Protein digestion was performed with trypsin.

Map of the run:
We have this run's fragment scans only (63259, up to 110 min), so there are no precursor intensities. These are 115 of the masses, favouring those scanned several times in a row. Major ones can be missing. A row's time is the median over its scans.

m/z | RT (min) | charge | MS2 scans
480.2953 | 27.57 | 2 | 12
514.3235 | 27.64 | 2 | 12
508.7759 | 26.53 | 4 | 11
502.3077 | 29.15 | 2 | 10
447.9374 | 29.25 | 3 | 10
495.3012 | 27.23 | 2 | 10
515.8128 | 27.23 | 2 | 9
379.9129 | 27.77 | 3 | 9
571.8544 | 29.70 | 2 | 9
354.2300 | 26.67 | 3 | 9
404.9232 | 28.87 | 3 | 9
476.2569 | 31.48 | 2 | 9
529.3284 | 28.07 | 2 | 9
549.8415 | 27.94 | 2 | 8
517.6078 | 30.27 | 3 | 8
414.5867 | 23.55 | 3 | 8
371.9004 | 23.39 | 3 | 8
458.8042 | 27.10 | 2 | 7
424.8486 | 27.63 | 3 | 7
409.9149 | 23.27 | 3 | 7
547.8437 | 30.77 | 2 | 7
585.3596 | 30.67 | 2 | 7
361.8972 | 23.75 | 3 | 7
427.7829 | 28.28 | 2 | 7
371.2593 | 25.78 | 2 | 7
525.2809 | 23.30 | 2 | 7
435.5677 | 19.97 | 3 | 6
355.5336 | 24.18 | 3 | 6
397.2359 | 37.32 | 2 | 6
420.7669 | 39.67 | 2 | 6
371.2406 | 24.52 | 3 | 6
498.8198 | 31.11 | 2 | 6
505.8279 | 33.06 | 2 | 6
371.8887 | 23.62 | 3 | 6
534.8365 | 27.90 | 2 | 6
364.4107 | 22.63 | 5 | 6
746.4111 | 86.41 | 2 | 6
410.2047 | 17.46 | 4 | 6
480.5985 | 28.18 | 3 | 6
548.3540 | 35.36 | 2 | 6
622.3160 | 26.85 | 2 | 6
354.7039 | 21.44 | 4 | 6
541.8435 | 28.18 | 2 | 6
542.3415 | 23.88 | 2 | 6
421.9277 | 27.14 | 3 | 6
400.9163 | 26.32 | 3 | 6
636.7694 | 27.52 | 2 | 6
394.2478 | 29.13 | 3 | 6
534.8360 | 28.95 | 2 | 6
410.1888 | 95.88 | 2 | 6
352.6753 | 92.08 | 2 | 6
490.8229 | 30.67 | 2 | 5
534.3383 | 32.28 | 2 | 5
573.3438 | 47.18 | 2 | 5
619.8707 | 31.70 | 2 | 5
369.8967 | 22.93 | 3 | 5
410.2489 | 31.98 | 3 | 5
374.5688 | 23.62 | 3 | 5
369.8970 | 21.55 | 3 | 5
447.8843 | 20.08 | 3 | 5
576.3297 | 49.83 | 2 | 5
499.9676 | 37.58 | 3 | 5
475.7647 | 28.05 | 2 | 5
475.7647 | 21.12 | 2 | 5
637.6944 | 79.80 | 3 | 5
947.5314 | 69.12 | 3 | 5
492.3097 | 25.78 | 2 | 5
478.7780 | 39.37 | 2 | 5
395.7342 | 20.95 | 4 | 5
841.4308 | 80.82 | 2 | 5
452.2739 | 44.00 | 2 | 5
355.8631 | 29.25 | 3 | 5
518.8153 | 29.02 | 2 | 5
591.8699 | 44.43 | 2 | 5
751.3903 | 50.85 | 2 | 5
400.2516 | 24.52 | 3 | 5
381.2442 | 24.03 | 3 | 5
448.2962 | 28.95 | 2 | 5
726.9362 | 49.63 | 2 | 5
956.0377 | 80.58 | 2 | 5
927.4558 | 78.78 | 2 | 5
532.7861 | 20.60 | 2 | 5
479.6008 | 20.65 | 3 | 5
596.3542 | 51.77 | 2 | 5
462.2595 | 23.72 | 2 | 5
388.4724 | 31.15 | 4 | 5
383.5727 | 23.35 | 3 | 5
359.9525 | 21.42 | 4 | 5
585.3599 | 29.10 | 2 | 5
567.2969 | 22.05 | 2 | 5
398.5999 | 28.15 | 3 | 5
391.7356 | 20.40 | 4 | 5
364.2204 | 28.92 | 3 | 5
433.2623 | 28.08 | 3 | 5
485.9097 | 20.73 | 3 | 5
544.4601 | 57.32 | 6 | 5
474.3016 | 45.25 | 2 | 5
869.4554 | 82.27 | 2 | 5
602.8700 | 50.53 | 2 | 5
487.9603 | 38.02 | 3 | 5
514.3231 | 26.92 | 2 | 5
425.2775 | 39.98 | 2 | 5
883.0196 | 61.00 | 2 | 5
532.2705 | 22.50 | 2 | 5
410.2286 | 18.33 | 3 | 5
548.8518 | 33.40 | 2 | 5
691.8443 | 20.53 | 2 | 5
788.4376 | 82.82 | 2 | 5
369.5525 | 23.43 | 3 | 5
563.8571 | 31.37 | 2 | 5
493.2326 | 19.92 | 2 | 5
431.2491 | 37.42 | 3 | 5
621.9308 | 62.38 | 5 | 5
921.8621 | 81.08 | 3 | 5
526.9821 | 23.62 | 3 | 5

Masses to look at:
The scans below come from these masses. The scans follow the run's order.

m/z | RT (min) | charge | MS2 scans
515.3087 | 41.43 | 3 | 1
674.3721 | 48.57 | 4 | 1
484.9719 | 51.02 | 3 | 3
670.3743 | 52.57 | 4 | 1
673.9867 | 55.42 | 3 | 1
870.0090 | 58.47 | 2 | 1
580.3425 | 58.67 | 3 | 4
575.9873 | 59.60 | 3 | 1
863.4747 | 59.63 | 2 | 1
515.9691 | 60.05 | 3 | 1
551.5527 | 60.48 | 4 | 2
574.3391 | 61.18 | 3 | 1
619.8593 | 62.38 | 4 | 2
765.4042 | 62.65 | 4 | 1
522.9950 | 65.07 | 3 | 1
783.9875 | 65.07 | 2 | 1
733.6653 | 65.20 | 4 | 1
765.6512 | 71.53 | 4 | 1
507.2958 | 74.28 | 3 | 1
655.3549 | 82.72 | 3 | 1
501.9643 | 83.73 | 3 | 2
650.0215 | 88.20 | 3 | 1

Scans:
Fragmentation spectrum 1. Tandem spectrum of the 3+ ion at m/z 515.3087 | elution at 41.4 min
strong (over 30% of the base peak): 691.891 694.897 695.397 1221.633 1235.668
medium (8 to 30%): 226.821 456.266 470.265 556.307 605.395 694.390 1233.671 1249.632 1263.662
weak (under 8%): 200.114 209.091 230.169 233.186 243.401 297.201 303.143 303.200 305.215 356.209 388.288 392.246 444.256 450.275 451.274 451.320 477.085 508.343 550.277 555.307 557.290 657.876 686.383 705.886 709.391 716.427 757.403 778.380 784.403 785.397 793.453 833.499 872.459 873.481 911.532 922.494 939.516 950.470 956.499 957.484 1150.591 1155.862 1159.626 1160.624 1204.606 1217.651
Candidate: (+304.21)-SYRVEPGK(+304.21), 0.99
Annotation: 451.320 is y1; 508.343 is y2; 605.395 is y3; 303.200 is y3 2+; 833.499 is y5; 392.246 is b1; 555.307 is b2; 356.209 is b3 2+; 939.516 is b5; 470.265 is b5 2+; 716.427 is y4-H2O; 694.390 is b3-NH3; 793.453 is b4-NH3; 922.494 is b5-NH3; 911.532 is a5; 305.215 is cleaved tag

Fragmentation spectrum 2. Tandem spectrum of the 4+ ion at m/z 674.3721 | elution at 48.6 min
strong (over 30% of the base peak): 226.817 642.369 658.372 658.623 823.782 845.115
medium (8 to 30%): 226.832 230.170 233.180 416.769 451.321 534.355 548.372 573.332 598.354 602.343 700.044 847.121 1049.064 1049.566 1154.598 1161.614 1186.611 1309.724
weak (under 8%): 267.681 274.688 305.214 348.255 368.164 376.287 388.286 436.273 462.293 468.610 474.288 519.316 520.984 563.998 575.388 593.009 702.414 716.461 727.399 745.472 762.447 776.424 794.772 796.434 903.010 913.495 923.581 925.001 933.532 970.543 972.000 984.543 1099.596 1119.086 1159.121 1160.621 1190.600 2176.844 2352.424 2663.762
Candidate: (+304.21)-K(+304.21)ADNIRNPAESYEM(+15.99)K(+304.21), 0.99
Annotation: 451.321 is y1; 598.354 is y2; 727.399 is y3; 923.581 is b3; 462.293 is b3 2+; 519.316 is b4 2+; 436.273 is b6 3+; 474.288 is b7 3+; 573.332 is b10 3+; 903.010 is b11 2+; 602.343 is b11 3+; 984.543 is b12 2+; 1049.064 is b13 2+; 534.355 is y2-CH4SO; 913.495 is y5-CH4SO; 702.414 is b7-NH3 2+; 658.372 is prec-CH4SO 4+; 305.214 is cleaved tag; 658.623 is prec-CH4SO 4+ M+1; 1049.566 is b13 2+ M+1

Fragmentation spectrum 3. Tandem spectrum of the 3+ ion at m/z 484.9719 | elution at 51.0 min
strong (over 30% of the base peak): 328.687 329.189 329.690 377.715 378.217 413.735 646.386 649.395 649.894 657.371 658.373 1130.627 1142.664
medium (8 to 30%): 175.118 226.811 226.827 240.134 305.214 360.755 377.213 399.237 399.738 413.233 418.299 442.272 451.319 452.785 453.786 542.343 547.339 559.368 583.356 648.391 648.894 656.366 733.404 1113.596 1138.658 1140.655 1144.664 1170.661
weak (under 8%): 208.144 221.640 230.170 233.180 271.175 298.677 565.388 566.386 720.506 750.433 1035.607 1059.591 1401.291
Candidate: (+304.21)-LEADK(+304.21)LR, 0.70; alternatively another sequence or form, 0.30
Annotation: 175.118 is y1; 720.506 is y3; 360.755 is y3 2+; 453.786 is y5 2+; 1035.607 is y6; 418.299 is b1; 547.339 is b2; 733.404 is b4; 583.356 is b5 2+; 271.175 is y2-NH3; 305.214 is cleaved tag

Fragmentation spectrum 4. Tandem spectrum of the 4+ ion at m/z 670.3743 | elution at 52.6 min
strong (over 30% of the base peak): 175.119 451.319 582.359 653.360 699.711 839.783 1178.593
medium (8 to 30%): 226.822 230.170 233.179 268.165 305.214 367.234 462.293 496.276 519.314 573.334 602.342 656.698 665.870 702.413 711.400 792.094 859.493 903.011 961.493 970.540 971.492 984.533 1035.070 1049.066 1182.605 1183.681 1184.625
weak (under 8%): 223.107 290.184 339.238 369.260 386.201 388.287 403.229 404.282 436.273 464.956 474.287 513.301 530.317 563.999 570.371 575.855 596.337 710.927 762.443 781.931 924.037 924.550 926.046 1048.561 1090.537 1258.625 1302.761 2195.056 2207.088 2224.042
Relative to scan 2, this peptide measures about 15.99 Da lighter. Shared peaks include scan 2's b6 3+, b7 3+, b10 3+, b11 2+, b11 3+, b12 2+, b13 2+ and y1. Moved by the same mass: scan 2's y2 to 582.359, y3 to 711.400.
Candidate: (+304.21)-K(+304.21)ADNIRNPAESYEMK(+304.21), 0.99
Annotation: 451.319 is y1; 582.359 is y2; 711.400 is y3; 961.493 is y5; 1090.537 is y6; 1258.625 is y8; 971.492 is y14 2+; 369.260 is b1 2+; 462.293 is b3 2+; 519.314 is b4 2+; 575.855 is b5 2+; 436.273 is b6 3+; 710.927 is b7 2+; 474.287 is b7 3+; 530.317 is b9 3+; 859.493 is b10 2+; 573.334 is b10 3+; 903.011 is b11 2+; 602.342 is b11 3+; 984.533 is b12 2+; 656.698 is b12 3+; 1049.066 is b13 2+; 699.711 is b13 3+; 702.413 is b7-NH3 2+; 665.870 is prec-H2O 4+; 305.214 is cleaved tag

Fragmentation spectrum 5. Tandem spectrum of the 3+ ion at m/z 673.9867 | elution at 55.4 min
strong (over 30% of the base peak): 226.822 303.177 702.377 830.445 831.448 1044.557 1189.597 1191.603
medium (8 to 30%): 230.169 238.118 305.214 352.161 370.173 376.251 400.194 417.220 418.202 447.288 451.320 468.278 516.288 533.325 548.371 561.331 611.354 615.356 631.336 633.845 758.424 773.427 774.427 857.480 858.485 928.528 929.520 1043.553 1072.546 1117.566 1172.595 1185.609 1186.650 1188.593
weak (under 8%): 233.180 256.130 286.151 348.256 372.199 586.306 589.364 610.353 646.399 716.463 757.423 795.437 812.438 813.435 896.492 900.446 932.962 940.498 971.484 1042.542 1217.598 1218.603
Candidate: no confident match

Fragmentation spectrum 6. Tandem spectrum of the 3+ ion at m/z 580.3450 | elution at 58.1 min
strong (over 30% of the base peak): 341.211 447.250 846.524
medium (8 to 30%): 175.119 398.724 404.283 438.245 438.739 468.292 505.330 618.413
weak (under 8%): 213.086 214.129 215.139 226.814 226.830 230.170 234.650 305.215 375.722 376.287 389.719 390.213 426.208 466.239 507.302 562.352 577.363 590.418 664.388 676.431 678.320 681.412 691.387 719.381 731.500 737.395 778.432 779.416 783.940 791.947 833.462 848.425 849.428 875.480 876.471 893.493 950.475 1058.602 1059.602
Candidate: (+304.21)-VTIIDPN(+0.98)GRPPVR, 0.99
Annotation: 175.119 is y1; 468.292 is y4; 234.650 is y4 2+; 681.412 is y6; 341.211 is y6 2+; 398.724 is y7 2+; 893.493 is y8; 447.250 is y8 2+; 404.283 is b1; 505.330 is b2; 618.413 is b3; 731.500 is b4; 846.524 is b5; 1058.602 is b7; 664.388 is y6-NH3; 779.416 is y7-NH3; 390.213 is y7-NH3 2+; 876.471 is y8-NH3; 438.739 is y8-NH3 2+; 376.287 is a1; 590.418 is a3; 213.086 is internal DP; 214.129 is internal GR; 215.139 is internal TI; 426.208 is internal PN(+0.98)GR; 305.215 is cleaved tag; 1059.602 is b7 M+1

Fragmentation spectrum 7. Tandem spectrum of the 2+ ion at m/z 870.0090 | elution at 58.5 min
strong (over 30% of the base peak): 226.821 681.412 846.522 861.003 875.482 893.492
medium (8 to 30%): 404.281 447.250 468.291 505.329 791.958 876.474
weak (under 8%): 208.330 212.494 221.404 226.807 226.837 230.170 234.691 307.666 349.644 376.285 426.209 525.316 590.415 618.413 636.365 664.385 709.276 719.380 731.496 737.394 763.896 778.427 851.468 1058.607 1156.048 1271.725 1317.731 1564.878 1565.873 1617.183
Same neutral mass as scan 6, in a different charge state and at about the same time. Shared peaks include that scan's b3, b4, b5, b7, y4, y6, y8 and y8 2+.
Candidate: (+304.21)-VTIIDPN(+0.98)GRPPVR, 0.98
Annotation: 468.291 is y4; 681.412 is y6; 893.492 is y8; 447.250 is y8 2+; 404.281 is b1; 505.329 is b2; 618.413 is b3; 731.496 is b4; 846.522 is b5; 1058.607 is b7; 1271.725 is b9; 636.365 is b9 2+; 664.385 is y6-NH3; 876.474 is y8-NH3; 1317.731 is y12-H2O; 376.285 is a1; 590.415 is a3; 861.003 is prec-H2O 2+; 426.209 is internal PN(+0.98)GR

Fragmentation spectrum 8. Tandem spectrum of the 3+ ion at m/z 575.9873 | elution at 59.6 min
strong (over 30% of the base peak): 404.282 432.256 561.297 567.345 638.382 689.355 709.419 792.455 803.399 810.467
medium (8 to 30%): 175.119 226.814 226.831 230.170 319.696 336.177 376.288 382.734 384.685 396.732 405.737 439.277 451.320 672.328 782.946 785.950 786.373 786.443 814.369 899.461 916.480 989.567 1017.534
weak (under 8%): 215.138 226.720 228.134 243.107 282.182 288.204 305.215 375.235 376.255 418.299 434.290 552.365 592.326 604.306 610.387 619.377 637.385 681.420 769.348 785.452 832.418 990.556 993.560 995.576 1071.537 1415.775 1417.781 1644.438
Candidate: (+304.21)-VYAATLNQEGSLR, 0.99
Annotation: 175.119 is y1; 288.204 is y2; 375.235 is y3; 432.256 is y4; 561.297 is y5; 689.355 is y6; 803.399 is y7; 916.480 is y8; 1017.534 is y9; 404.282 is b1; 567.345 is b2; 638.382 is b3; 709.419 is b4; 810.467 is b5; 672.328 is y6-NH3; 336.177 is y6-H2O 2+; 786.373 is y7-NH3; 899.461 is y8-NH3; 1071.537 is y10-NH3; 792.455 is b5-H2O; 376.288 is a1; 610.387 is a3; 681.420 is a4; 215.138 is internal TL; 228.134 is internal LN; 243.107 is internal NQ; 305.215 is cleaved tag

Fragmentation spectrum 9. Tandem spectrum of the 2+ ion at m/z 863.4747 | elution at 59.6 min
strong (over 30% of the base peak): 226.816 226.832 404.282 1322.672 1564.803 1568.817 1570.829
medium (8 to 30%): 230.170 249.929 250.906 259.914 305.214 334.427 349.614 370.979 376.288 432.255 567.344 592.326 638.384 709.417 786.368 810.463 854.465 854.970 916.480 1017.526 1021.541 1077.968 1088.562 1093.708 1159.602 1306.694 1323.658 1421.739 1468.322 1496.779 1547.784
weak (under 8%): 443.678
Same neutral mass as scan 8, at another charge and at about the same time. Shared peaks include that scan's b1, b2, b3, b4, b5, y4, y8 and y9.
Candidate: (+304.21)-VYAATLNQEGSLR, 0.99
Annotation: 432.255 is y4; 916.480 is y8; 1017.526 is y9; 1088.562 is y10; 1159.602 is y11; 1322.672 is y12; 404.282 is b1; 567.344 is b2; 638.384 is b3; 709.417 is b4; 810.463 is b5; 786.368 is y7-NH3; 376.288 is a1; 854.465 is prec-H2O 2+; 854.970 is prec-NH3 2+; 305.214 is cleaved tag

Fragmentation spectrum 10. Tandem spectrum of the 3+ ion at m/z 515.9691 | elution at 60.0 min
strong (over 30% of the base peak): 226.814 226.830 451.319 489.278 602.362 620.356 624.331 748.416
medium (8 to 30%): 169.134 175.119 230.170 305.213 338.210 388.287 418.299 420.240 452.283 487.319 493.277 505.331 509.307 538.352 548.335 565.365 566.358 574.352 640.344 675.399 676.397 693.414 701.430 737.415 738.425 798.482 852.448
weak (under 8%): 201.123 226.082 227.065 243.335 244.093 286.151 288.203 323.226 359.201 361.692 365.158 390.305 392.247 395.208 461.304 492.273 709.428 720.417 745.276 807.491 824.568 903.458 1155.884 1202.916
Candidate: (+304.21)-LSDQPVLSVQR, 0.99
Annotation: 175.119 is y1; 489.278 is y4; 602.362 is y5; 701.430 is y6; 798.482 is y7; 418.299 is b1; 505.331 is b2; 620.356 is b3; 748.416 is b4; 286.151 is y2-NH3; 487.319 is b2-H2O; 390.305 is a1; 720.417 is a4; 305.213 is cleaved tag

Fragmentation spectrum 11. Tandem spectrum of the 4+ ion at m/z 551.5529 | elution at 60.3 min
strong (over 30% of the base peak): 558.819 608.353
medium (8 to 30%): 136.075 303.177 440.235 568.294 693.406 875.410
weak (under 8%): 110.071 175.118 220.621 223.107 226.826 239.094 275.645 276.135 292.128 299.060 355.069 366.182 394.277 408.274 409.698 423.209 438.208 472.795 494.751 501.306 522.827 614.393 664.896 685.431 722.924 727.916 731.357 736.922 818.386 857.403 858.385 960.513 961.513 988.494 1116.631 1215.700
Candidate: (+304.21)-RVAALEGDVLGSYQHGAR, 0.99
Annotation: 175.118 is y1; 303.177 is y3; 440.235 is y4; 220.621 is y4 2+; 568.294 is y5; 731.357 is y6; 366.182 is y6 2+; 818.386 is y7; 409.698 is y7 2+; 875.410 is y8; 438.208 is y8 2+; 988.494 is y9; 494.751 is y9 2+; 408.274 is b5 2+; 472.795 is b6 2+; 501.306 is b7 2+; 1116.631 is b8; 558.819 is b8 2+; 1215.700 is b9; 608.353 is b9 2+; 664.896 is b10 2+; 693.406 is b11 2+; 736.922 is b12 2+; 423.209 is y4-NH3; 276.135 is y5-NH3 2+; 857.403 is y8-H2O; 858.385 is y8-NH3; 614.393 is b3-NH3; 685.431 is b4-NH3; 727.916 is b12-H2O 2+; 292.128 is internal YQ; 110.071 is H immonium; 136.075 is Y immonium

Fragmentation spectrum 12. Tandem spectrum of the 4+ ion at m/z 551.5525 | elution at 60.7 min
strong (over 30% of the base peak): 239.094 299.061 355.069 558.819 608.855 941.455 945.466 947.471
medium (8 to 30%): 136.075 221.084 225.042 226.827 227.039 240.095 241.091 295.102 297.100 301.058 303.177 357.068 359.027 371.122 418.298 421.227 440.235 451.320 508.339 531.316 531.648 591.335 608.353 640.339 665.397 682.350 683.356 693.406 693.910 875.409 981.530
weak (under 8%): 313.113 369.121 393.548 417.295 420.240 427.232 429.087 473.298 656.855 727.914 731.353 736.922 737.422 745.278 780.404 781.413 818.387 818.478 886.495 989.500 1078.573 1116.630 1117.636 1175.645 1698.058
Same precursor as scan 11 and at about the same time. Shared peaks include scan 11's b9 2+, b11 2+, b12 2+, y3, y4, y6, y7 and y8.
Candidate: (+304.21)-RVAALEGDVLGSYQHGAR, 0.90
Annotation: 303.177 is y3; 440.235 is y4; 731.353 is y6; 818.387 is y7; 875.409 is y8; 1116.630 is b8; 558.819 is b8 2+; 608.353 is b9 2+; 693.406 is b11 2+; 736.922 is b12 2+; 727.914 is b12-H2O 2+; 136.075 is Y immonium; 608.855 is b9 2+ M+1; 693.910 is b11 2+ M+1; 737.422 is b12 2+ M+1; 1117.636 is b8 M+1

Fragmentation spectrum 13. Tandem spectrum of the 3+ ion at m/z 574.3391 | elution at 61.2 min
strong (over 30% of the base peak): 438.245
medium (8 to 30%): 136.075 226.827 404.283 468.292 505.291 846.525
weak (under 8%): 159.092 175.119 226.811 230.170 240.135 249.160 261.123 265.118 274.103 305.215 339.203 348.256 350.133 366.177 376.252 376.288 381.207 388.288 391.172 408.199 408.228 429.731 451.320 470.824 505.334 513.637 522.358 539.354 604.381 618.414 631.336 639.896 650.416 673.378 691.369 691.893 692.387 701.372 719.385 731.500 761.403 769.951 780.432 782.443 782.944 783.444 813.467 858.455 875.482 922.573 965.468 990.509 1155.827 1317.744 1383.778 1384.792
Relative to scan 7, this peptide measures about 18.01 Da lighter. Recurring here: that scan's b1, b2, b3, b4, b5 and y4. Moved by the same mass, divided by the ion's charge: scan 7's y8 to 875.482, y8 2+ to 438.245.
Candidate: (+304.21)-VTIIDPN(-17.03)GRPPVR, 0.70; alternatively another sequence or form, 0.30
Annotation: 175.119 is y1; 468.292 is y4; 875.482 is y8; 438.245 is y8 2+; 990.509 is y9; 404.283 is b1; 505.334 is b2; 618.414 is b3; 731.500 is b4; 846.525 is b5; 761.403 is y7-NH3; 381.207 is y7-NH3 2+; 858.455 is y8-NH3; 429.731 is y8-NH3 2+; 376.288 is a1; 408.199 is internal PN(-17.03)GR; 305.215 is cleaved tag

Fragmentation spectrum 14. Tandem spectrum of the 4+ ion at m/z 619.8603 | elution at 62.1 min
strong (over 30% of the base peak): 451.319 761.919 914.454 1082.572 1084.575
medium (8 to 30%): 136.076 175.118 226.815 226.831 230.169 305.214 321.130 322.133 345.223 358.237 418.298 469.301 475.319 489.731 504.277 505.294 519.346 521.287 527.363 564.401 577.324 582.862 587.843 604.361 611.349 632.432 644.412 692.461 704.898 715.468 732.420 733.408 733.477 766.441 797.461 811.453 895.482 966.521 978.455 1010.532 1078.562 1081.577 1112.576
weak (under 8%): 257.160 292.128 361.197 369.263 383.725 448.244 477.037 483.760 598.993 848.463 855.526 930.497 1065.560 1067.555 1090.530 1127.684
Candidate: (+304.21)-K(+304.21)AEINEN(+0.98)GGVYAGLK(+304.21), 0.95
Annotation: 451.319 is y1; 564.401 is y2; 692.461 is y4; 855.526 is y5; 369.263 is b1 2+; 469.301 is b3 2+; 582.862 is b5 2+; 704.898 is b7 2+; 733.408 is b8 2+; 761.919 is b9 2+; 811.453 is b10 2+; 292.128 is internal YAG; 136.076 is Y immonium; 305.214 is cleaved tag

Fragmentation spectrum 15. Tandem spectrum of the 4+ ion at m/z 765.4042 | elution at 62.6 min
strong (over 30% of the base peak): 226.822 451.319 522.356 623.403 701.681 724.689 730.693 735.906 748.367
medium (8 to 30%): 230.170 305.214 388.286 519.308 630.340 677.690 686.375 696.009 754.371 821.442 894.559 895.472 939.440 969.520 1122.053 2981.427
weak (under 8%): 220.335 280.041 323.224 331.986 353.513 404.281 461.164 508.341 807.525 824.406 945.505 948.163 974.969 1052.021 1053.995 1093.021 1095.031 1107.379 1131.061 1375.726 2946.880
Candidate: (+304.21)-VDSSMNK(+304.21)VGNFM(+15.99)DDSAITAK(+304.21), 0.65; alternatively (+304.21)-VDSSM(+15.99)NK(+304.21)VGNFMDDSAITAK(+304.21), 0.25
Annotation for the leading candidate: 451.319 is y1; 522.356 is y2; 623.403 is y3; 807.525 is y5; 894.559 is y6; 404.281 is b1; 519.308 is b2; 824.406 is b5; 305.214 is cleaved tag

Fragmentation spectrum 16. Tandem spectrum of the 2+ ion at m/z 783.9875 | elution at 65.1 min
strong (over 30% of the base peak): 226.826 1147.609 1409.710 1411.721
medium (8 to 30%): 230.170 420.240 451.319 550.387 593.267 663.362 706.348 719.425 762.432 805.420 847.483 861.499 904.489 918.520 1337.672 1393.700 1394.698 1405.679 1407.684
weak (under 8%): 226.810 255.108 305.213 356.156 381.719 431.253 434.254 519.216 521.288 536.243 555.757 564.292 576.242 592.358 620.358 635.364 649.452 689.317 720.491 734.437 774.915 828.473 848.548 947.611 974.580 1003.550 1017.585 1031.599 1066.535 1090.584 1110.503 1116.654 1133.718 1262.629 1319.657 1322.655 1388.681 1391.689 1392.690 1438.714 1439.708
Candidate: (+304.21)-ESVVQAVVK(+304.21), 0.90
Annotation: 451.319 is y1; 550.387 is y2; 649.452 is y3; 720.491 is y4; 848.548 is y5; 947.611 is y6; 1133.718 is y8; 434.254 is b1; 521.288 is b2; 620.358 is b3; 719.425 is b4; 847.483 is b5; 918.520 is b6; 1017.585 is b7; 1116.654 is b8; 592.358 is a3; 305.213 is cleaved tag

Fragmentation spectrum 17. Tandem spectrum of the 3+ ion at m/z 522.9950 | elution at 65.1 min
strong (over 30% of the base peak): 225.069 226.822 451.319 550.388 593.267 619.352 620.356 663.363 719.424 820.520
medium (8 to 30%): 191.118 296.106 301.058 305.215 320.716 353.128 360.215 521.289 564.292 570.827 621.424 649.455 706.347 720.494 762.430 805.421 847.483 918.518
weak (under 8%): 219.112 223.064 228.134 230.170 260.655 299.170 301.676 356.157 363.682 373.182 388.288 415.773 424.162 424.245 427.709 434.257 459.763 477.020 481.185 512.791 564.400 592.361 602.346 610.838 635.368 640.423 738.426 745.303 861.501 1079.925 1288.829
The same neutral mass as scan 16, at another charge and at about the same time. Recurring here: scan 16's b3, b4, b5, b6, y1, y2, y3 and y4.
Candidate: (+304.21)-ESVVQAVVK(+304.21), 0.99
Annotation: 451.319 is y1; 550.388 is y2; 649.455 is y3; 720.494 is y4; 434.257 is b1; 521.289 is b2; 620.356 is b3; 719.424 is b4; 847.483 is b5; 918.518 is b6; 602.346 is b3-H2O; 592.361 is a3; 299.170 is internal VQA; 305.215 is cleaved tag

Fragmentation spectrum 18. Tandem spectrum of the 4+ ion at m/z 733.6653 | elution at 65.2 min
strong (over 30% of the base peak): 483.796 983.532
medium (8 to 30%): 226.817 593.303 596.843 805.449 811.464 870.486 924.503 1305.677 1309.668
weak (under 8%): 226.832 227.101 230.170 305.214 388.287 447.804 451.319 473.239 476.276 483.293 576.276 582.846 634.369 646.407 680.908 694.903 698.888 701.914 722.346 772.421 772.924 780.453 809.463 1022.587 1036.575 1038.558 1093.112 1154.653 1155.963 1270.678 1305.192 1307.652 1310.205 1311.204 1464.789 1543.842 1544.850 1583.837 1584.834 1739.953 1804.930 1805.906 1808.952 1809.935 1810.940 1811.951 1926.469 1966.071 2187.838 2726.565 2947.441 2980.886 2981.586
Candidate: (+304.21)-K(+304.21)NDPEPVFEIK(+304.21)EPGTYR, 0.99
Annotation: 593.303 is y5; 722.346 is y6; 1154.653 is y7; 634.369 is y8 2+; 698.888 is y9 2+; 1543.842 is y10; 772.421 is y10 2+; 1739.953 is y12; 870.486 is y12 2+; 1966.071 is y14; 983.532 is y14 2+; 483.796 is b3 2+; 596.843 is b5 2+; 694.903 is b7 2+; 780.453 is b12 3+; 576.276 is y5-NH3; 227.101 is internal PE; 473.239 is internal EPVF; 305.214 is cleaved tag; 772.924 is y10 2+ M+1; 1544.850 is y10 M+1

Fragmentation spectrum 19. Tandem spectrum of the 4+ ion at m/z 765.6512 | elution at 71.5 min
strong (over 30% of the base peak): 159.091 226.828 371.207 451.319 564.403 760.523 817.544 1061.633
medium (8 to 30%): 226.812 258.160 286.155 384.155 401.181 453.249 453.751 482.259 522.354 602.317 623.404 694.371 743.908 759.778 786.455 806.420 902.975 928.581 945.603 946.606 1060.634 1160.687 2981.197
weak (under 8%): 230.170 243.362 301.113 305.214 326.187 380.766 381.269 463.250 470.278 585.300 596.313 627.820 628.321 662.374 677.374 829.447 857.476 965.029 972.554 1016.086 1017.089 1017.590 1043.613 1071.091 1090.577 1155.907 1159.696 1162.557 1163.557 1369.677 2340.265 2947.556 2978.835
Candidate: (+304.21)-VDSSM(+15.99)N(+0.98)K(+304.21)VGNFMDDSAITAK(+304.21), 0.85; alternatively another sequence or form, 0.15
Annotation: 451.319 is y1; 522.354 is y2; 623.404 is y3; 628.321 is y9 2+; 694.371 is b7 2+; 743.908 is b8 2+; 829.447 is b10 2+; 902.975 is b11 2+; 1162.557 is b16 2+; 305.214 is cleaved tag

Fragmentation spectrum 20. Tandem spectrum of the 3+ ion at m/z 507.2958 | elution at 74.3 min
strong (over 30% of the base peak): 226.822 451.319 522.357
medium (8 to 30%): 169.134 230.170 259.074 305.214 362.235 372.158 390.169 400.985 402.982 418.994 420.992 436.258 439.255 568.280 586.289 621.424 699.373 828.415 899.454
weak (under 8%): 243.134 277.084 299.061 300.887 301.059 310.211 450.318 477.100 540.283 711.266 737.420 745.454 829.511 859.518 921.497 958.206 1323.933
Candidate: EM(+15.99)LPVLEAVAK(+304.21), 0.99
Annotation: 451.319 is y1; 522.357 is y2; 621.424 is y3; 277.084 is b2; 390.169 is b3; 586.289 is b5; 699.373 is b6; 828.415 is b7; 899.454 is b8; 259.074 is b2-H2O; 372.158 is b3-H2O; 568.280 is b5-H2O; 243.134 is internal LE; 310.211 is internal LPV; 439.255 is internal PVLE; 305.214 is cleaved tag

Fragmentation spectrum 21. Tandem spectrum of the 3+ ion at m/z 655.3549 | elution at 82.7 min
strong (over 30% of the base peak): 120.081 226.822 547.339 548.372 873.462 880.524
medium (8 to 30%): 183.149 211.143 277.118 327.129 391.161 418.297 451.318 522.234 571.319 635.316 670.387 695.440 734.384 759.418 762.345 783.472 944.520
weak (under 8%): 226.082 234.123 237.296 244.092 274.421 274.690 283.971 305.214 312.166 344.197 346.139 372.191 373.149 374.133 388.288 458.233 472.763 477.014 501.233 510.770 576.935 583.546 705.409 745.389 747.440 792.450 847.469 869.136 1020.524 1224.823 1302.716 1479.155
Candidate: (+304.21)-IEPDNFPIVIEM(+15.99)AR, 0.99
Annotation: 522.234 is y4; 635.316 is y5; 734.384 is y6; 847.469 is y7; 944.520 is y8; 472.763 is y8 2+; 418.297 is b1; 547.339 is b2; 759.418 is b4; 873.462 is b5; 1020.524 is b6; 458.233 is y4-CH4SO; 571.319 is y5-CH4SO; 670.387 is y6-CH4SO; 783.472 is y7-CH4SO; 880.524 is y8-CH4SO; 327.129 is internal PDN; 120.081 is F immonium; 305.214 is cleaved tag

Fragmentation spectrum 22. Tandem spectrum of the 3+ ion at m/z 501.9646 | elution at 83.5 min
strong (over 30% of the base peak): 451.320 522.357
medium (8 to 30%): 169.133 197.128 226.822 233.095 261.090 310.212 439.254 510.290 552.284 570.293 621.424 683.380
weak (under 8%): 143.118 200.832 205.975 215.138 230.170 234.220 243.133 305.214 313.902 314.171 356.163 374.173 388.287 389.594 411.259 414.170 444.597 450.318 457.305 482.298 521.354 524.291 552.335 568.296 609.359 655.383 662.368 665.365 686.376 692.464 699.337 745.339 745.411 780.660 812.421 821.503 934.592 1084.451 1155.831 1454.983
Compared with scan 20, the neutral mass is about 15.99 Da lighter. The peaks in common include that scan's y1, y2 and y3. Moved by the same mass: scan 20's b2 to 261.090, b3 to 374.173, b5 to 570.293, b6 to 683.380, b7 to 812.421.
Candidate: EMLPVLEAVAK(+304.21), 0.99
Annotation: 451.320 is y1; 522.357 is y2; 621.424 is y3; 692.464 is y4; 821.503 is y5; 411.259 is y5 2+; 934.592 is y6; 261.090 is b2; 374.173 is b3; 570.293 is b5; 683.380 is b6; 812.421 is b7; 356.163 is b3-H2O; 552.284 is b5-H2O; 665.365 is b6-H2O; 233.095 is a2; 655.383 is a6; 169.133 is internal PV-CO; 197.128 is internal PV; 215.138 is internal LE-CO; 243.133 is internal LE; 310.212 is internal LPV; 314.171 is internal LEA; 439.254 is internal PVLE; 510.290 is internal PVLEA; 609.359 is internal PVLEAV; 305.214 is cleaved tag

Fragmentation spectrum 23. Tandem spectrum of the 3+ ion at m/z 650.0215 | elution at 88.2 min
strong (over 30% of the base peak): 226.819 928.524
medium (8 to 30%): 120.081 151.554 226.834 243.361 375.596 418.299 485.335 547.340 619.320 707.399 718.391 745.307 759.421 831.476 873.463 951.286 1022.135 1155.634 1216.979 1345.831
Compared with scan 21, the neutral mass is about 16.00 Da lighter. Recurring here: scan 21's b1, b2, b4 and b5. Moved by the same mass: scan 21's y5 to 619.320, y6 to 718.391, y7 to 831.476, y8 to 928.524.
Candidate: (+304.21)-IEPDNFPIVIEMAR, 0.99
Annotation: 619.320 is y5; 718.391 is y6; 831.476 is y7; 928.524 is y8; 418.299 is b1; 547.340 is b2; 759.421 is b4; 873.463 is b5; 120.081 is F immonium

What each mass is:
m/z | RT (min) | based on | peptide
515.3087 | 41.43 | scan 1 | (+304.21)-SYRVEPGK(+304.21)
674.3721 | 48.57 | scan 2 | (+304.21)-K(+304.21)ADNIRNPAESYEM(+15.99)K(+304.21)
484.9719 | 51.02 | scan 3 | (+304.21)-LEADK(+304.21)LR (uncertain)
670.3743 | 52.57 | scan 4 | (+304.21)-K(+304.21)ADNIRNPAESYEMK(+304.21)
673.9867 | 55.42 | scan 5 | unknown
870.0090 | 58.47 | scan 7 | (+304.21)-VTIIDPN(+0.98)GRPPVR
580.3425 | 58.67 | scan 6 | (+304.21)-VTIIDPN(+0.98)GRPPVR
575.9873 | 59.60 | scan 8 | (+304.21)-VYAATLNQEGSLR
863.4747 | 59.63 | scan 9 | (+304.21)-VYAATLNQEGSLR
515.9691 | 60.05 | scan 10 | (+304.21)-LSDQPVLSVQR
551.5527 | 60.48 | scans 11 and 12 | (+304.21)-RVAALEGDVLGSYQHGAR
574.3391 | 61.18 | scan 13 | (+304.21)-VTIIDPN(-17.03)GRPPVR (uncertain)
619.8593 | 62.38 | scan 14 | (+304.21)-K(+304.21)AEINEN(+0.98)GGVYAGLK(+304.21)
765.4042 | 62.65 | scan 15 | (+304.21)-VDSSMNK(+304.21)VGNFM(+15.99)DDSAITAK(+304.21) (site uncertain)
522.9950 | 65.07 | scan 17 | (+304.21)-ESVVQAVVK(+304.21)
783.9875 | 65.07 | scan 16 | (+304.21)-ESVVQAVVK(+304.21)
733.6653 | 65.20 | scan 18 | (+304.21)-K(+304.21)NDPEPVFEIK(+304.21)EPGTYR
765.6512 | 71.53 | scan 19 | (+304.21)-VDSSM(+15.99)N(+0.98)K(+304.21)VGNFMDDSAITAK(+304.21)
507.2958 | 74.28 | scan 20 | EM(+15.99)LPVLEAVAK(+304.21)
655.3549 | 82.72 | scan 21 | (+304.21)-IEPDNFPIVIEM(+15.99)AR
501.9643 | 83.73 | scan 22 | EMLPVLEAVAK(+304.21)
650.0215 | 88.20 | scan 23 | (+304.21)-IEPDNFPIVIEMAR